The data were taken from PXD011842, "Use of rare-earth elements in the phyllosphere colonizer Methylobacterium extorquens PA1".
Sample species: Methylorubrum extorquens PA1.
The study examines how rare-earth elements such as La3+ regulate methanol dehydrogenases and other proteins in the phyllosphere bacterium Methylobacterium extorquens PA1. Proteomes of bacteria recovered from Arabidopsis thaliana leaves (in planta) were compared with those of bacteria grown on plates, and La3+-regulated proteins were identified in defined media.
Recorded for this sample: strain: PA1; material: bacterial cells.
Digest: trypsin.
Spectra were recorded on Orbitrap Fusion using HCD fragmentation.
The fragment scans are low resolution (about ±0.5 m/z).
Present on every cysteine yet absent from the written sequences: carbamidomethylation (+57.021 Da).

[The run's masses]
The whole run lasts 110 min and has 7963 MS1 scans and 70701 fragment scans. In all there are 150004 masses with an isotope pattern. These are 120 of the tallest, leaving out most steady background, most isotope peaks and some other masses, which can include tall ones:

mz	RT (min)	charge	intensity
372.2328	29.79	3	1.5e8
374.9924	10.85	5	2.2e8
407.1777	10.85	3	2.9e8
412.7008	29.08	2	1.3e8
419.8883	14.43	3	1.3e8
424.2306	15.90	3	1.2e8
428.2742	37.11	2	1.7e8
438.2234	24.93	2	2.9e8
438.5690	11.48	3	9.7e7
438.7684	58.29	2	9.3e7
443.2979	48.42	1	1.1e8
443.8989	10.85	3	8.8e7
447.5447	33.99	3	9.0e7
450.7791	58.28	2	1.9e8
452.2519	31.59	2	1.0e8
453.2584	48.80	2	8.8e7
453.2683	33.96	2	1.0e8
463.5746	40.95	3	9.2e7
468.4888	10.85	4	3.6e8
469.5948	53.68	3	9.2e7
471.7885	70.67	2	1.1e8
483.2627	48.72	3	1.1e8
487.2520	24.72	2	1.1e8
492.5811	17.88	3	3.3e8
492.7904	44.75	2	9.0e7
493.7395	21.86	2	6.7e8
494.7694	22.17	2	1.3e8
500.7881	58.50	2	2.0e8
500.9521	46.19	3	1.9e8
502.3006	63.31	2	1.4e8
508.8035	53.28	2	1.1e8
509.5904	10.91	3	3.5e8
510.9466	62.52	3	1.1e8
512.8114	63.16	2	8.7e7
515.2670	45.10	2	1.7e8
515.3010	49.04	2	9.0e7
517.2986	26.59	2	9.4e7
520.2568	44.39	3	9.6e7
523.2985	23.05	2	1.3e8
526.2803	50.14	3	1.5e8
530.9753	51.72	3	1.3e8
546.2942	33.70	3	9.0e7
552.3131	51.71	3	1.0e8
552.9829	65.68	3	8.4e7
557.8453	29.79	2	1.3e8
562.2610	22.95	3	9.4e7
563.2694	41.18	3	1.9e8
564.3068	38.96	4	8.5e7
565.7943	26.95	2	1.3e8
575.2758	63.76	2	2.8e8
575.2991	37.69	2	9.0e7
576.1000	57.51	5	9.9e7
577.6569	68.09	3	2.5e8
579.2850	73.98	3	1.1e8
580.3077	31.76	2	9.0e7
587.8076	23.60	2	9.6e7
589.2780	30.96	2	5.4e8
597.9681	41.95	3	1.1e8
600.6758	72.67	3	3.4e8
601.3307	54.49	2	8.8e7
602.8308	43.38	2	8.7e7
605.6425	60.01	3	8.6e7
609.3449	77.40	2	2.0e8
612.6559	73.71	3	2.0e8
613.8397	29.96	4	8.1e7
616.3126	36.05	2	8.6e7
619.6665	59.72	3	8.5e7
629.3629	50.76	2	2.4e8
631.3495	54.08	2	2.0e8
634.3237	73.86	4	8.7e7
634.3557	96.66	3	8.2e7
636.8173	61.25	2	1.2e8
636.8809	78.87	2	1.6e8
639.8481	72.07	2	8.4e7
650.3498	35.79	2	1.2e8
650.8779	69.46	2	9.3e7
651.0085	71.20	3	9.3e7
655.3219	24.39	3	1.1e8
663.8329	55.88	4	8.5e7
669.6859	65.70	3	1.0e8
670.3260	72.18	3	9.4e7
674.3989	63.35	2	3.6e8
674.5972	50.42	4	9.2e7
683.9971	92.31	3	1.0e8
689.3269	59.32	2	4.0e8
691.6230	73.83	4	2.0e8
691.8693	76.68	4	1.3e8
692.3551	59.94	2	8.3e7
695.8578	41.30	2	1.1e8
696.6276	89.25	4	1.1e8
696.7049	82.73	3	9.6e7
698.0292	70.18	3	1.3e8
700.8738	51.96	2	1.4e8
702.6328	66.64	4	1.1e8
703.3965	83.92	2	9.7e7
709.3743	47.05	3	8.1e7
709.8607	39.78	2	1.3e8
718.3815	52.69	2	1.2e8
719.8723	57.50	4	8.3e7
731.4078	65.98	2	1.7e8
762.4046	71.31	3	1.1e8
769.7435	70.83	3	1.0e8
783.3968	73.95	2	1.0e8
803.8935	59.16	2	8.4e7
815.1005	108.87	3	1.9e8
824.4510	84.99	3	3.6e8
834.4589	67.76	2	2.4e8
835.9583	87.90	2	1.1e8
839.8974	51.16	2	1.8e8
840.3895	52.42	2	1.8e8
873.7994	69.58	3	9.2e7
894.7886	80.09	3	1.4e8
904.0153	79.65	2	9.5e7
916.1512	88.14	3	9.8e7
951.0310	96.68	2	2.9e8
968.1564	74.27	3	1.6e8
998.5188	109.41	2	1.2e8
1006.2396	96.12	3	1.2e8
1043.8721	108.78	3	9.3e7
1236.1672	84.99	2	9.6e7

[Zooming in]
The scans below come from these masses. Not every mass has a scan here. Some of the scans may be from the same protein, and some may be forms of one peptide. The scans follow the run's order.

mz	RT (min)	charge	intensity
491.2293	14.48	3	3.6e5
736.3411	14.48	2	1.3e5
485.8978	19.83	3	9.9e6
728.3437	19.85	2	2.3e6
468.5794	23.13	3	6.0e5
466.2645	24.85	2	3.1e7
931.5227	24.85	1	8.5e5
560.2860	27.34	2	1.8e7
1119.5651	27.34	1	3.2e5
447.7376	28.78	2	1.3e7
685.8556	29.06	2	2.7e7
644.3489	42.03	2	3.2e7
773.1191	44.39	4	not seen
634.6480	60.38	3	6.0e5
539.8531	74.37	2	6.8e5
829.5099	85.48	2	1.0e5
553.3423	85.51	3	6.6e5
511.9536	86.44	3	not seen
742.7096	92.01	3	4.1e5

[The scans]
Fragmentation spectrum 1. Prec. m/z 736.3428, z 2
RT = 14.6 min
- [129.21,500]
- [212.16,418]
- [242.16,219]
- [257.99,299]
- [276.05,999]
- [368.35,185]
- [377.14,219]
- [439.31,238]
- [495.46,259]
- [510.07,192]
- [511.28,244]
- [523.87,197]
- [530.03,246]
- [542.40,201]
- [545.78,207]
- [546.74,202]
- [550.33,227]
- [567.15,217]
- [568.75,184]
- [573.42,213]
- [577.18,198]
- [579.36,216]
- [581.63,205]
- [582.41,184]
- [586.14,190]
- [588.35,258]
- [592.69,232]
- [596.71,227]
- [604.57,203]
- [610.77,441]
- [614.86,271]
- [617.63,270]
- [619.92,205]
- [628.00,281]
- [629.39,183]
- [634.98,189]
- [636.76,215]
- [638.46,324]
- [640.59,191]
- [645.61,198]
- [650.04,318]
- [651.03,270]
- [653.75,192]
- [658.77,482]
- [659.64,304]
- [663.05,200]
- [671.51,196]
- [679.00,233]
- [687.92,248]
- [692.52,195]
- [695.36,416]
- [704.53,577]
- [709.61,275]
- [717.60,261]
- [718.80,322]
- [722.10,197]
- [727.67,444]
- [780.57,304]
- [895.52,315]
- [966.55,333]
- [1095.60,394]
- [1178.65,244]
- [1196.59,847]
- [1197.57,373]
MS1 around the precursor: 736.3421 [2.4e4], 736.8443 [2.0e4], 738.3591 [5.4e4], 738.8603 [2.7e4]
Best candidate: M[+15.9949]KTEADAAGAAYEK, 0.99
Annotation:
ion	m/z
y(3)	439.31
y(6)	638.46
y(8)	780.57
y(9)	895.52
y(10)	966.55
y(11)	1095.60
y(12)	1196.59
y(13)²⁺	663.05
b(3)	377.14
b(6)	692.52
y(1)-H2O	129.21
y(2) or b(2)	276.05
b(12)-H2O or y(12)-H2O	1178.65
prec-H2O²⁺	727.67
y(12) iso1	1197.57

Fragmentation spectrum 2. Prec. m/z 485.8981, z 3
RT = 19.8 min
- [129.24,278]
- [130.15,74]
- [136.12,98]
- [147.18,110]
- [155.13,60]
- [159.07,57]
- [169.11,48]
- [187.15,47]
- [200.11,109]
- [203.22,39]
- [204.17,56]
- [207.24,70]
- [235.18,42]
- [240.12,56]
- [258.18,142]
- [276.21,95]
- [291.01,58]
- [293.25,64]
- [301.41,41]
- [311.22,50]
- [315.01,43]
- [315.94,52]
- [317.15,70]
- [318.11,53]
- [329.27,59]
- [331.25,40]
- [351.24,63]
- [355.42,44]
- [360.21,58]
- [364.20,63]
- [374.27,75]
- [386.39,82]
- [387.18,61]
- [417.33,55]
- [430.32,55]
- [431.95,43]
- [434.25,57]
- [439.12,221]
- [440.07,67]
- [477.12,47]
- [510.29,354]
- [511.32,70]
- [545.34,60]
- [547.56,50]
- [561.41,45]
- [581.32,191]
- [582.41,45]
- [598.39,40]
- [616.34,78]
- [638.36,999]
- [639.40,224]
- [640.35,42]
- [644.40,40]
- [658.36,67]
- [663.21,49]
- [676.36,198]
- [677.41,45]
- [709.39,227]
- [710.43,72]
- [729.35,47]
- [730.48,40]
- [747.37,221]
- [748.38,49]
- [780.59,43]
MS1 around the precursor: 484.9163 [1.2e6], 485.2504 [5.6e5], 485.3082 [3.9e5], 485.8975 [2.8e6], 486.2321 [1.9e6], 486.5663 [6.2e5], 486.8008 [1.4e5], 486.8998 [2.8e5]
Against scan 1, this peptide measures about 16.00 Da lighter. The peaks in common include scan 1's y(3) and y(6). Shifted by that mass: scan 1's b(6) to 676.36.
Best candidate: MKTEADAAGAAYEK, 0.99
Annotation:
ion	m/z
y(1)	147.18
y(2)	276.21
y(3)	439.12
y(4)	510.29
y(5)	581.32
y(6)	638.36
y(7)	709.39
b(6)	676.36
b(7)	747.37
y(1)-H2O	129.24
y(2)-H2O	258.18
b(6)-H2O	658.36
imm Y	136.12
y(3) iso1	440.07
y(4) iso1	511.32
y(5) iso1	582.41
y(6) iso1	639.40
b(6) iso1	677.41
y(7) iso1	710.43
b(7) iso1	748.38

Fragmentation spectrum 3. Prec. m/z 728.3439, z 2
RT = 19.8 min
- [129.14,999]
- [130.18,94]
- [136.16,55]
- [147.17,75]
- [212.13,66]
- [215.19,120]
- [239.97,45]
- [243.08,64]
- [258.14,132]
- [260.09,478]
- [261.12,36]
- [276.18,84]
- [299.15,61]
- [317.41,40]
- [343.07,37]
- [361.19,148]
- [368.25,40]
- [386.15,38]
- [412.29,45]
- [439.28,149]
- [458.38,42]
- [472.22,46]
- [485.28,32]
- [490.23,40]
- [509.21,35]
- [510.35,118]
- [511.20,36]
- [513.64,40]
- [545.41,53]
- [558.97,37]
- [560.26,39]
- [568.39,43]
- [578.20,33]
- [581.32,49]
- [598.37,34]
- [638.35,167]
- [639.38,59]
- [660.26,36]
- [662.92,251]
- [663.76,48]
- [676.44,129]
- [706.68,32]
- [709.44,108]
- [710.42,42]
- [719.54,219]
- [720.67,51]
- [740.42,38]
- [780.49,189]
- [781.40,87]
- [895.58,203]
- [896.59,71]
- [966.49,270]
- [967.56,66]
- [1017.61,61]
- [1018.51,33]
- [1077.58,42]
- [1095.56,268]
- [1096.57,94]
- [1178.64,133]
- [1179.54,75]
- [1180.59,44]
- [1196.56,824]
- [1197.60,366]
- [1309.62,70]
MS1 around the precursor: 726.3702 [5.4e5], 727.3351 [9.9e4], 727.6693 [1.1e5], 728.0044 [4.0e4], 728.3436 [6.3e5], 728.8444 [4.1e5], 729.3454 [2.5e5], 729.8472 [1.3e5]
The same neutral mass as scan 2, at another charge and at about the same time. Shared peaks include that scan's b(6), y(1), y(2), y(3), y(4), y(5), y(6) and y(7).
Best candidate: MKTEADAAGAAYEK, 0.99
Annotation:
ion	m/z
y(1)	147.17
y(2)	276.18
y(3)	439.28
y(4)	510.35
y(5)	581.32
y(6)	638.35
y(7)	709.44
y(8)	780.49
y(9)	895.58
y(10)	966.49
y(11)	1095.56
y(12)	1196.56
y(13)²⁺	662.92
b(2)	260.09
b(3)	361.19
b(4)	490.23
b(6)	676.44
b(11)	1017.61
b(12)	1180.59
b(13)	1309.62
y(1)-H2O	129.14
y(2)-H2O	258.14
y(11)-H2O	1077.58
y(12)-H2O	1178.64
b(2)-NH3	243.08
b(4)-H2O	472.22
prec-H2O²⁺	719.54
imm Y	136.16
y(4) iso1	511.20
y(6) iso1	639.38
y(7) iso1	710.42
y(8) iso1	781.40
y(9) iso1	896.59
y(10) iso1	967.56
b(11) iso1	1018.51
y(11) iso1	1096.57
y(12) iso1	1197.60

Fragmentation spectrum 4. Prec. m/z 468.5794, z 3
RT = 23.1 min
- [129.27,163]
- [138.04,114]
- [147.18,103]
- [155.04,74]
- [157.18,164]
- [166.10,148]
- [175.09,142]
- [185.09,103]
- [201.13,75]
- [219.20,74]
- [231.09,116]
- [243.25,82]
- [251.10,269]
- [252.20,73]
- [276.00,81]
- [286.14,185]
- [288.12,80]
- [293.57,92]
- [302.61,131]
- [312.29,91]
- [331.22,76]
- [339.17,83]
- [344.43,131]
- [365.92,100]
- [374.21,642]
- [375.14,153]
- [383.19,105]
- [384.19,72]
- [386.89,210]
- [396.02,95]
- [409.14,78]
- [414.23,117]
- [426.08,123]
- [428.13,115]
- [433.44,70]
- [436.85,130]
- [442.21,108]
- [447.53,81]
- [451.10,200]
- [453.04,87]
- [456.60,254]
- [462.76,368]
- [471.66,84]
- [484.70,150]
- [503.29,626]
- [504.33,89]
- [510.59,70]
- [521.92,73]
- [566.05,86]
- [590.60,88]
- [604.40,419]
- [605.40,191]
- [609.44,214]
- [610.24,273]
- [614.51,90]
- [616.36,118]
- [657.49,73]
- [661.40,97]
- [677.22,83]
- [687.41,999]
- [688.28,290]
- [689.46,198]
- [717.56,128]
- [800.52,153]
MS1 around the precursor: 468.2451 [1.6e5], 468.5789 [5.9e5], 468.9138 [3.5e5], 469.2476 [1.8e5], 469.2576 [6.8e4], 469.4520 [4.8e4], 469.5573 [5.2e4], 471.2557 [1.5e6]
Best candidate: AGRLSSDLTEAQR, 0.99
Annotation:
ion	m/z
y(1)	175.09
y(3)	374.21
y(4)	503.29
y(5)	604.40
b(5)²⁺	243.25
b(7)	687.41
b(7)²⁺	344.43
b(8)	800.52
y(1)-H2O	157.18
prec-H2O³⁺	462.76
y(3) iso1	375.14
y(4) iso1	504.33
y(5) iso1	605.40
b(7) iso1	688.28

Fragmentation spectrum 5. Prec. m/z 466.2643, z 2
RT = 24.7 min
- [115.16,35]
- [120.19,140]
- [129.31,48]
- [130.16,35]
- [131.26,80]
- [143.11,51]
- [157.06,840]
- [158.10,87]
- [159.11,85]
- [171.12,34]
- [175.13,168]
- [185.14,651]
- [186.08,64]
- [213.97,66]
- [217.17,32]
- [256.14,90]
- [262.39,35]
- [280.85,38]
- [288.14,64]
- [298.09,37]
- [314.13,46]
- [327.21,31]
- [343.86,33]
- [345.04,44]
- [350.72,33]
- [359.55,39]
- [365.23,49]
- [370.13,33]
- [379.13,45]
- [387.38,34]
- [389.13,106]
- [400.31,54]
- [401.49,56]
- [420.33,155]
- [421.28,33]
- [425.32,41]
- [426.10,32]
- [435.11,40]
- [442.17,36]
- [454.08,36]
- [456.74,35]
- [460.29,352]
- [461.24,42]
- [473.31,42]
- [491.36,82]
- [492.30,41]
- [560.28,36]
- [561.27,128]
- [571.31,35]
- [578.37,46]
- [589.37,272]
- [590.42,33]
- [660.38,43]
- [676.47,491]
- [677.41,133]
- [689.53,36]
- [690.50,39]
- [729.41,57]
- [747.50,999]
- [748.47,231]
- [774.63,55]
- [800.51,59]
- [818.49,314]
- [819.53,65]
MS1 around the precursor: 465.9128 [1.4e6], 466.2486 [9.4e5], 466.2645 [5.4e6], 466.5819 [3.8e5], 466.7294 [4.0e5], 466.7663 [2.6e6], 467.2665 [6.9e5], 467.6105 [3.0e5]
Best candidate: LAASEATIR, 0.99
Annotation:
ion	m/z
y(1)	175.13
y(2)	288.14
y(3)	389.13
y(4)	460.29
y(5)	589.37
y(6)	676.47
y(7)	747.50
y(8)	818.49
b(2)	185.14
b(3)	256.14
y(5)-H2O	571.31
y(8)-H2O	800.51
a(2)	157.06
y(4) iso1	461.24
y(5) iso1	590.42
y(6) iso1	677.41
y(7) iso1	748.47
y(8) iso1	819.53

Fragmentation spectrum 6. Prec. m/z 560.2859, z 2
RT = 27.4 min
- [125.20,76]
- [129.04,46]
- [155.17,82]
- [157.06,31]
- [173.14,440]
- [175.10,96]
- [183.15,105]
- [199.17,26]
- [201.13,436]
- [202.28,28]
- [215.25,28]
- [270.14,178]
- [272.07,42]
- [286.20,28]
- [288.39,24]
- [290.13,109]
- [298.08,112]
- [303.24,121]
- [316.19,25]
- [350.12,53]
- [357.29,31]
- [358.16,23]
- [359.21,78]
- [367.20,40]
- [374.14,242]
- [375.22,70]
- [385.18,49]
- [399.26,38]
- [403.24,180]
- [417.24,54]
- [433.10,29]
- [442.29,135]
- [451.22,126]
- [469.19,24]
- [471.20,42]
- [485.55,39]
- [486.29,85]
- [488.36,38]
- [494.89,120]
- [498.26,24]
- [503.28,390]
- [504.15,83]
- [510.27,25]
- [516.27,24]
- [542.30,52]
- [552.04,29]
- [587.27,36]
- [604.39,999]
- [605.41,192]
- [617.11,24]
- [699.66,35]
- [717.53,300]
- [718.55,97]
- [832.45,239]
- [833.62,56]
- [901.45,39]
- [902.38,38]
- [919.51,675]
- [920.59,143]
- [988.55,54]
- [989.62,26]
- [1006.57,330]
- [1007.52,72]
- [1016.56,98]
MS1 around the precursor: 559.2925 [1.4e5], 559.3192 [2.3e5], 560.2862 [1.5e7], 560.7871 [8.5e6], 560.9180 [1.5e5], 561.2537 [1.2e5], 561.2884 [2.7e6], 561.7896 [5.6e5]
Against scan 4, the neutral mass is about 284.16 Da lighter. Recurring here: scan 4's y(1), y(3), y(4) and y(5). Shifted by that mass: scan 4's b(7) to 403.24 (b(4) here), b(8) to 516.27 (b(5) here).
Best candidate: LSSDLTEAQR, 0.99
Annotation:
ion	m/z
y(1)	175.10
y(2)	303.24
y(3)	374.14
y(4)	503.28
y(5)	604.39
y(6)	717.53
y(6)²⁺	359.21
y(7)	832.45
y(8)	919.51
y(9)	1006.57
b(2)	201.13
b(4)	403.24
b(5)	516.27
y(2)-NH3	286.20
y(3)-NH3	357.29
y(4)-NH3	486.29
y(5)-NH3	587.27
y(8)-H2O	901.45
y(9)-H2O	988.55
y(9)-H2O²⁺	494.89
b(2)-H2O	183.15
b(3)-H2O	270.14
b(4)-H2O	385.18
b(5)-H2O	498.26
a(2)	173.14
a(5)	488.36
y(4) iso1	504.15
y(5) iso1	605.41
y(6) iso1	718.55
y(7) iso1	833.62
y(8) iso1	920.59
y(9)-H2O iso1	989.62
y(9) iso1	1007.52

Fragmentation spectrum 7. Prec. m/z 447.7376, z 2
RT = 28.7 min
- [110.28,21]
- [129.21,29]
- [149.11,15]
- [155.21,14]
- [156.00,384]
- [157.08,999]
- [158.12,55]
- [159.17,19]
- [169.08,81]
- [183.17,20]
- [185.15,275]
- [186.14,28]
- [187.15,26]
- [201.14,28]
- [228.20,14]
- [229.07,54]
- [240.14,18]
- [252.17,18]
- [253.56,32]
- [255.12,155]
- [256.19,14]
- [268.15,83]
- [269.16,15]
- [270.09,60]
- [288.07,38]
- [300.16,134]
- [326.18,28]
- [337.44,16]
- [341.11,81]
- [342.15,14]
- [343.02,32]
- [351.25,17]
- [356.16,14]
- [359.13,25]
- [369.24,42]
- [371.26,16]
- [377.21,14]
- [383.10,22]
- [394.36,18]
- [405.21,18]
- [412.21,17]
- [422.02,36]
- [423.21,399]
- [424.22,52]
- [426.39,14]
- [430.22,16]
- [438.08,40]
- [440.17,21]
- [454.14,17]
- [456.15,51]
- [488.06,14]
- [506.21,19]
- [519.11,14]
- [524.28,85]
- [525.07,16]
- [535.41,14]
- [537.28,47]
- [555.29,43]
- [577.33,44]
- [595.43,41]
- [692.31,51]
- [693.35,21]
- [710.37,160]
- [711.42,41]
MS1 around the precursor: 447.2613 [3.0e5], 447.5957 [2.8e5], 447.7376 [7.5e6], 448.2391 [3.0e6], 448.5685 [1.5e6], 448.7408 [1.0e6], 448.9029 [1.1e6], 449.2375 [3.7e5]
Best candidate: ALDATPAVH, 0.99
Annotation:
ion	m/z
y(1)	156.00
y(2)	255.12
y(3)	326.18
y(4)	423.21
y(5)	524.28
y(6)	595.43
y(7)	710.37
b(2)	185.15
b(3)	300.16
y(6)-H2O	577.33
y(7)-H2O	692.31
a(2)	157.08
y(4) iso1	424.22
y(7)-H2O iso1	693.35

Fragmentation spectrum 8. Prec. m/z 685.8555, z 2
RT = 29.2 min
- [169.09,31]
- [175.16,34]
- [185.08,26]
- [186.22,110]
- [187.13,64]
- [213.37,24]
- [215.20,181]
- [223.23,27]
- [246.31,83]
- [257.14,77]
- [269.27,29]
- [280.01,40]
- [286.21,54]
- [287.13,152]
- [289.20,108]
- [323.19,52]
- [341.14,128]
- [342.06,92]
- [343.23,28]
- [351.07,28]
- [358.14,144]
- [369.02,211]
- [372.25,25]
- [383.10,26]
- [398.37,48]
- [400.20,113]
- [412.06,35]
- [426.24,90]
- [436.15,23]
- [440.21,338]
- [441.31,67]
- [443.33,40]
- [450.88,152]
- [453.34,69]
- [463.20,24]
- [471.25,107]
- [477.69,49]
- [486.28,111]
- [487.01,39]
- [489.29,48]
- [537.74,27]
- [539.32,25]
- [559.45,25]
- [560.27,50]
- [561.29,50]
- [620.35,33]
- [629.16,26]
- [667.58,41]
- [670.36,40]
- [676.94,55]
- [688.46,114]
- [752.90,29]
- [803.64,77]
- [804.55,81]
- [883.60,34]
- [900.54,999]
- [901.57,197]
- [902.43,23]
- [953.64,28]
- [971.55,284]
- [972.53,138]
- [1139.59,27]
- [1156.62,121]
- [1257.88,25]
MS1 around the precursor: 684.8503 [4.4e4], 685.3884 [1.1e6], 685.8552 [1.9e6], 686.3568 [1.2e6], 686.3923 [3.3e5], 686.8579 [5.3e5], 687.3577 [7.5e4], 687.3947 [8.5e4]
Best candidate: LTGQAPDQASLNR, 0.99
Annotation:
ion	m/z
y(1)	175.16
y(2)	289.20
y(4)	489.29
y(5)	560.27
y(6)	688.46
y(8)	900.54
y(8)²⁺	450.88
y(9)	971.55
y(9)²⁺	486.28
y(11)	1156.62
b(2)	215.20
b(4)	400.20
b(5)	471.25
y(6)-H2O	670.36
y(11)-NH3	1139.59
b(5)-H2O	453.34
a(4)	372.25
a(5)	443.33
prec-H2O²⁺	676.94
y(8) iso1	901.57
y(9) iso1	972.53

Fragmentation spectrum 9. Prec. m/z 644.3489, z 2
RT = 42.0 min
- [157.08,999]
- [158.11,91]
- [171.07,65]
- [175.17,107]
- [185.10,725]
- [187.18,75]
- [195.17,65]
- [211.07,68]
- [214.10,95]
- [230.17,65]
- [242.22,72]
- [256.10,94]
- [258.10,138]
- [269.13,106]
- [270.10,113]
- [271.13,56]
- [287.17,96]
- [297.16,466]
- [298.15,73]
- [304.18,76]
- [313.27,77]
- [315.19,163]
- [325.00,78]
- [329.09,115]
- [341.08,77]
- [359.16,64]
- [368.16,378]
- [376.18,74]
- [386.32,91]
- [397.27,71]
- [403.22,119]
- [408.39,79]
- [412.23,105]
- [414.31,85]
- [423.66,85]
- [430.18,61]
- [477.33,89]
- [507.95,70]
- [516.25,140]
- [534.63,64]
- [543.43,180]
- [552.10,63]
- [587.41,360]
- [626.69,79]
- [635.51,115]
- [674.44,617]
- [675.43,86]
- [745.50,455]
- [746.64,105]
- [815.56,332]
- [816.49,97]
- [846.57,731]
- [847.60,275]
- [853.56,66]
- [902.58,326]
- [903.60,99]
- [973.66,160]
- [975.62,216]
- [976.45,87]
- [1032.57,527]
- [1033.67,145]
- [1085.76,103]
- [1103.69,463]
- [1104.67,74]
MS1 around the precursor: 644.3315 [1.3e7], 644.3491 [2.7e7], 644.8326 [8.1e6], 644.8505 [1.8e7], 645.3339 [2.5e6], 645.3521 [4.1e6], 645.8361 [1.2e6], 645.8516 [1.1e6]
Best candidate: AIAGETASAIVER, 0.99
Annotation:
ion	m/z
y(1)	175.17
y(2)	304.18
y(3)	403.22
y(4)	516.25
y(5)	587.41
y(6)	674.44
y(7)	745.50
y(8)	846.57
y(9)	975.62
y(10)	1032.57
y(11)	1103.69
b(2)	185.10
b(3)	256.10
b(4)	313.27
b(6)	543.43
y(2)-NH3	287.17
y(3)-NH3	386.32
y(10)-H2O²⁺	507.95
a(5)	414.31
a(2) or y(1)-H2O	157.08
prec-H2O²⁺	635.51
y(6) iso1	675.43
y(7) iso1	746.64
y(8) iso1	847.60
y(9) iso1	976.45
y(10) iso1	1033.67
y(11) iso1	1104.67

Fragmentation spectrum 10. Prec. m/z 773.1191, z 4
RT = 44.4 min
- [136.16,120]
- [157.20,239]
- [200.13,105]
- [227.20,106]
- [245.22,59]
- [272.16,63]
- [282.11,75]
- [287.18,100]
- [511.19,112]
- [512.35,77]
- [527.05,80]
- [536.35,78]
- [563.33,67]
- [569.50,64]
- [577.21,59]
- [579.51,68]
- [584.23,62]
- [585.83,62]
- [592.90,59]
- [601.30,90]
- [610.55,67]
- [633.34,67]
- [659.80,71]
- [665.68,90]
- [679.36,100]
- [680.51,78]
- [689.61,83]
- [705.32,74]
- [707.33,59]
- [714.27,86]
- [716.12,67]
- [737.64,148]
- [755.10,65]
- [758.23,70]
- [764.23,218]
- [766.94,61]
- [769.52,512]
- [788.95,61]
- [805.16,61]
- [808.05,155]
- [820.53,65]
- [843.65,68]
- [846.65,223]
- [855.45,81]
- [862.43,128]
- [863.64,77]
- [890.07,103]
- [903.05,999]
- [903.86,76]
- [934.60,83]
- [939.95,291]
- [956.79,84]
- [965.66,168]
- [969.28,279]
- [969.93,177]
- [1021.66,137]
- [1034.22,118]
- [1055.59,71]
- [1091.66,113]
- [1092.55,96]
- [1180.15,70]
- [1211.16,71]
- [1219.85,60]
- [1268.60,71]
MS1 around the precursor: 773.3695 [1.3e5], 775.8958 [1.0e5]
Best candidate: AIAQGLDDPAAHWQEEQAHPTDTHPPTR, 0.90
Annotation:
ion	m/z
y(9)	1021.66
y(9)²⁺	511.19
y(12)²⁺	679.36
y(16)²⁺	965.66
y(17)²⁺	1034.22
y(20)³⁺	769.52
y(21)²⁺	1211.16
y(22)²⁺	1268.60
y(24)³⁺	903.05
y(26)³⁺	969.28
b(6)-H2O	536.35
b(10)-H2O	934.60
a(2) or y(1)-H2O	157.20

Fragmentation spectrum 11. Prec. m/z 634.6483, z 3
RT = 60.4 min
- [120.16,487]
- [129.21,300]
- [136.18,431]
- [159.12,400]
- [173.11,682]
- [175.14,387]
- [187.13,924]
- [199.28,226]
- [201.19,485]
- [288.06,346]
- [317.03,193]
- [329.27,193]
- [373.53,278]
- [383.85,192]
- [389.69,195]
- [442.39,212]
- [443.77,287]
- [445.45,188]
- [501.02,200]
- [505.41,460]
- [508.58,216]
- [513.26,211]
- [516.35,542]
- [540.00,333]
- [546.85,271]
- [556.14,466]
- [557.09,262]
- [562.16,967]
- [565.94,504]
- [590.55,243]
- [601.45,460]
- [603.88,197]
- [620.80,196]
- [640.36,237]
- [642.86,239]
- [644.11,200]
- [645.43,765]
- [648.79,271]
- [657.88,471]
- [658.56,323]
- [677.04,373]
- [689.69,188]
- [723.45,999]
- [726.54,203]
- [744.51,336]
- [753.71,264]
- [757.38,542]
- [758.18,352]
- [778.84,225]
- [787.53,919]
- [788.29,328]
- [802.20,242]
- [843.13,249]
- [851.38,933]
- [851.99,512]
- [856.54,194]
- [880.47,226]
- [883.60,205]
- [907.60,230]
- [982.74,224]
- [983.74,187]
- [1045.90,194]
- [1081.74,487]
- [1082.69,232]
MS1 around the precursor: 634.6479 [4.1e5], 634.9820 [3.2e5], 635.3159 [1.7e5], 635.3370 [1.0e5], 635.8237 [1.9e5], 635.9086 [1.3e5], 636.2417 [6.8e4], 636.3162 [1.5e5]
Best candidate: AEQQMIRDWVEAQAAR, 0.99
Annotation:
ion	m/z
y(1)	175.14
y(4)	445.45
y(5)	516.35
y(6)	645.43
y(7)	744.51
y(10)²⁺	601.45
y(11)²⁺	657.88
y(12)²⁺	723.45
y(13)²⁺	787.53
y(14)²⁺	851.38
b(2)	201.19
b(3)	329.27
y(7)-H2O	726.54
a(2)	173.11
imm W	159.12

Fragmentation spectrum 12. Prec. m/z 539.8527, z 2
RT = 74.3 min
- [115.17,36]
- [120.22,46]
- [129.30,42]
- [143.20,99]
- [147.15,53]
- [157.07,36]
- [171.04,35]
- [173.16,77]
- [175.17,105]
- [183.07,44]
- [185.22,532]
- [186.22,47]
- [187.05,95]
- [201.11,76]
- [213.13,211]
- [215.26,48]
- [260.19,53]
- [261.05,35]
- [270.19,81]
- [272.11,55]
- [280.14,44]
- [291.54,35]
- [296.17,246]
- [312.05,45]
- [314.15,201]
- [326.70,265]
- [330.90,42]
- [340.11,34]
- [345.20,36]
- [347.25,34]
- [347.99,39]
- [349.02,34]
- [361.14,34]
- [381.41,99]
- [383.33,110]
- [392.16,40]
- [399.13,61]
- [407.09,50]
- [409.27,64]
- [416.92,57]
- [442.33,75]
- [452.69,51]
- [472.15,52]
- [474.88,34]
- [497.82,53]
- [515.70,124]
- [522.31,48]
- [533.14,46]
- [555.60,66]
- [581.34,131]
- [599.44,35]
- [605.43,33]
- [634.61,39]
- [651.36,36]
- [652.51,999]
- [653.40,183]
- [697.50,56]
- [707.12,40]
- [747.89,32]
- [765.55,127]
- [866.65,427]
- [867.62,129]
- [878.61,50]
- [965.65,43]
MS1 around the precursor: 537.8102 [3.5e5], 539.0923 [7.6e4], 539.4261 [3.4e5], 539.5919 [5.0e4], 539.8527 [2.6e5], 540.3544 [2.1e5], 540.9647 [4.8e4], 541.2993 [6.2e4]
Best candidate: IVTLPIGLPR, 0.99
Annotation:
ion	m/z
y(1)	175.17
y(2)	272.11
y(4)	442.33
y(6)	652.51
y(6)²⁺	326.70
y(7)	765.55
y(7)²⁺	383.33
y(8)	866.65
y(9)	965.65
b(2)	213.13
b(3)	314.15
b(3)-H2O	296.17
b(4)-H2O	409.27
a(2)	185.22
y(6) iso1	653.40
y(8) iso1	867.62

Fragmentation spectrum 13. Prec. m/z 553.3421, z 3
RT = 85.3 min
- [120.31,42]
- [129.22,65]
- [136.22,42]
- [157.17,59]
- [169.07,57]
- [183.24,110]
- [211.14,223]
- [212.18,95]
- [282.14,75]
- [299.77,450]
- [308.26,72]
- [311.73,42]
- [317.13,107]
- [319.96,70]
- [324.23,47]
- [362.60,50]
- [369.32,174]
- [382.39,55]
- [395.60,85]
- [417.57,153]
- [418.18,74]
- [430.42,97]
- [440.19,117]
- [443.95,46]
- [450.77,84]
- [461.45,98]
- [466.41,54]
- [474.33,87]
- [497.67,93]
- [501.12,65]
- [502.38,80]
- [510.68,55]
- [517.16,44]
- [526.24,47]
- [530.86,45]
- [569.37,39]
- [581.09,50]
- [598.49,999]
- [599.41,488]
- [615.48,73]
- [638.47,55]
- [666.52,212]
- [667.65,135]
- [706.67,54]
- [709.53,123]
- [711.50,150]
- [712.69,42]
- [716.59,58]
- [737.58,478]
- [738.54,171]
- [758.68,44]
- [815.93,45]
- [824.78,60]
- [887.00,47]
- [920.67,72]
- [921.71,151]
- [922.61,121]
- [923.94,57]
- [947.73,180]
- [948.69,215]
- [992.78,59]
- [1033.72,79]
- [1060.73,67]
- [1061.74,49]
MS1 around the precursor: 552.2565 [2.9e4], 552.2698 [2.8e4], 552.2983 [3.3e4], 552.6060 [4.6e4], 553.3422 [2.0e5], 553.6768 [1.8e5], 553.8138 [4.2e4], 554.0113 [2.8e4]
Best candidate: DRPALLAPLLPAIAAR, 0.99
Annotation:
ion	m/z
y(4)	430.42
y(6)	598.49
y(6)²⁺	299.77
y(7)	711.50
y(8)	824.78
y(9)	921.71
y(9)²⁺	461.45
y(10)	992.78
b(3)	369.32
b(6)	666.52
b(7)	737.58
b(9)	947.73
b(9)²⁺	474.33
b(10)	1060.73
b(10)²⁺	530.86
a(7)	709.53
y(6) iso1	599.41
y(7) iso1	712.69
b(7) iso1	738.54
b(10) iso1	1061.74

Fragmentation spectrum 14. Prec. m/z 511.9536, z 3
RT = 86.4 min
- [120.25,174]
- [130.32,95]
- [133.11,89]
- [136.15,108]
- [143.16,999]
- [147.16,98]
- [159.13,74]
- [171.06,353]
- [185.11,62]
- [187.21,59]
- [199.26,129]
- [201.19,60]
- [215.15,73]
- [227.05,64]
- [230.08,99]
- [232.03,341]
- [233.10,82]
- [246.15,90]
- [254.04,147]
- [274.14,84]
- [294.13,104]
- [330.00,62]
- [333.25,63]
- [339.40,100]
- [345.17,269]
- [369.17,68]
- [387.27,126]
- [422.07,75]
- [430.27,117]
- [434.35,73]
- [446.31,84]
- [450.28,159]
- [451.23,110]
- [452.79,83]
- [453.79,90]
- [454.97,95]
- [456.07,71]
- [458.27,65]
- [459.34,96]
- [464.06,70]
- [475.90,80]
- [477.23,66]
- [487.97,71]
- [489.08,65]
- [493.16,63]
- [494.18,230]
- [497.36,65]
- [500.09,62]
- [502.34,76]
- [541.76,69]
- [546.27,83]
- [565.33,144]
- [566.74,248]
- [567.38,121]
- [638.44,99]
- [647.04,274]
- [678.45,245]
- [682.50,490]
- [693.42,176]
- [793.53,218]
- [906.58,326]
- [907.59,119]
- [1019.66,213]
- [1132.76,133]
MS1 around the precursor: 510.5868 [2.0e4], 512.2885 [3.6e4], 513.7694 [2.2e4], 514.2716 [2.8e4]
Best candidate: GLACLLLDIDRFK, 0.99
Annotation:
ion	m/z
y(1)	147.16
y(2)	294.13
y(3)	450.28
y(4)	565.33
y(5)	678.45
y(6)	793.53
y(7)	906.58
y(7)²⁺	453.79
y(8)	1019.66
y(9)	1132.76
y(10)²⁺	647.04
y(11)²⁺	682.50
y(12)³⁺	493.16
b(2)	171.06
b(5)-H2O	497.36
a(2)	143.16
imm F	120.25
y(7) iso1	907.59

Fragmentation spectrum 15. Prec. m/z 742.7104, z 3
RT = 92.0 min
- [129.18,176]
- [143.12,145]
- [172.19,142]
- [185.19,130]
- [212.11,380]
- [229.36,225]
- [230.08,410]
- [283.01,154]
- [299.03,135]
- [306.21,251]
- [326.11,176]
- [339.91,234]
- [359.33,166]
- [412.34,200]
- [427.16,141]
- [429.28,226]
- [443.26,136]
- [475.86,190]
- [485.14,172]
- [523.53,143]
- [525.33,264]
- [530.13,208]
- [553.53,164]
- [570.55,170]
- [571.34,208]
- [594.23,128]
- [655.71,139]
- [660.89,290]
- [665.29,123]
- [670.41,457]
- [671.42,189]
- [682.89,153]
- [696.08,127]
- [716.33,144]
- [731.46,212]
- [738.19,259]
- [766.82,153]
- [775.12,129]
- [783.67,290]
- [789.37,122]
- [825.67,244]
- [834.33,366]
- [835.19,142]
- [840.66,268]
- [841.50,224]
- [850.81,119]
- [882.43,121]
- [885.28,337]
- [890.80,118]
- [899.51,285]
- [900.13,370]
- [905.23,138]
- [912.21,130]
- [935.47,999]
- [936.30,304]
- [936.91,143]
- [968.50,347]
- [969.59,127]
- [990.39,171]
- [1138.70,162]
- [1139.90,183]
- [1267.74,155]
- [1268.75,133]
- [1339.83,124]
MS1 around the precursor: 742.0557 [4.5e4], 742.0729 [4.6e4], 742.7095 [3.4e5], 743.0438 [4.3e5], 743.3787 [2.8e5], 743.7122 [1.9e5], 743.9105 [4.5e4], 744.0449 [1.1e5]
Best candidate: GATQAMTNLAEGIQGLVQHMR, 0.99
Annotation:
ion	m/z
y(2)	306.21
y(3)	443.26
y(4)	571.34
y(5)	670.41
y(7)	840.66
y(8)	968.50
y(10)	1138.70
y(11)	1267.74
y(15)²⁺	834.33
y(16)²⁺	899.51
y(17)²⁺	935.47
b(2)	129.18
b(3)	230.08
b(5)	429.28
b(3)-H2O	212.11
b(5)-NH3	412.34
y(14)²⁺ or y(6)	783.67
y(5) iso1	671.42
y(8) iso1	969.59
y(11) iso1	1268.75

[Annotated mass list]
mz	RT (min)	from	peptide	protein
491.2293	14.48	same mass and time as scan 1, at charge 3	M[+15.9949]KTEADAAGAAYEK	atpF2
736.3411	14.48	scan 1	M[+15.9949]KTEADAAGAAYEK	atpF2
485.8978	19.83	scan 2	MKTEADAAGAAYEK	atpF2
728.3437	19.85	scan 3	MKTEADAAGAAYEK	atpF2
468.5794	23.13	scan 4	AGRLSSDLTEAQR	atpF2
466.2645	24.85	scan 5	LAASEATIR	atpF2
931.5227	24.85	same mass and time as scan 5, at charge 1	LAASEATIR	atpF2
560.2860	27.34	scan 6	LSSDLTEAQR	atpF2
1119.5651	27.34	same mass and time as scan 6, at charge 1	LSSDLTEAQR	atpF2
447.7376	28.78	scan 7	ALDATPAVH	atpF2
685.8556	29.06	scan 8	LTGQAPDQASLNR	atpF2
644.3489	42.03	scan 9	AIAGETASAIVER	atpF2
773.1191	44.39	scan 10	AIAQGLDDPAAHWQEEQAHPTDTHPPTR	M48 family metalloprotease (A0AAX3WM41)
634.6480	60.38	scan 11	AEQQMIRDWVEAQAAR	MotA/TolQ/ExbB proton channel family protein (A0AAX3WLF4)
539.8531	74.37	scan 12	IVTLPIGLPR	M48 family metalloprotease (A0AAX3WM41)
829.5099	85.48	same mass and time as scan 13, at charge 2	DRPALLAPLLPAIAAR	MotA/TolQ/ExbB proton channel family protein (A0AAX3WLF4)
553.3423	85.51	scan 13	DRPALLAPLLPAIAAR	MotA/TolQ/ExbB proton channel family protein (A0AAX3WLF4)
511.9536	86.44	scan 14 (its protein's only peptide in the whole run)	GLACLLLDIDRFK	diguanylate cyclase (A0A2N9AWU7) (rests on one peptide)
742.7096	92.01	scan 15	GATQAMTNLAEGIQGLVQHMR	MotA/TolQ/ExbB proton channel family protein (A0AAX3WLF4)

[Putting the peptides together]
- Scans 1, 2, 3, 4, 5, 6, 7, 8 and 9: 7 peptides of ATP synthase subunit b 2 (atpF2, A9VYW8, Methylorubrum extorquens). These scans cover residues 82-108, 147-155 and 167-201 of its 201 residues.
- Scans 10 and 12: 2 peptides of M48 family metalloprotease (KEC54_07755, A0AAX3WM41, Methylorubrum extorquens). These scans cover residues 417-444 and 652-661 of its 705 residues.
- Scans 11, 13 and 15: 3 peptides of MotA/TolQ/ExbB proton channel family protein (KEC54_13260, A0AAX3WLF4, Methylorubrum extorquens). These scans cover residues 91-106 and 277-313 of its 331 residues.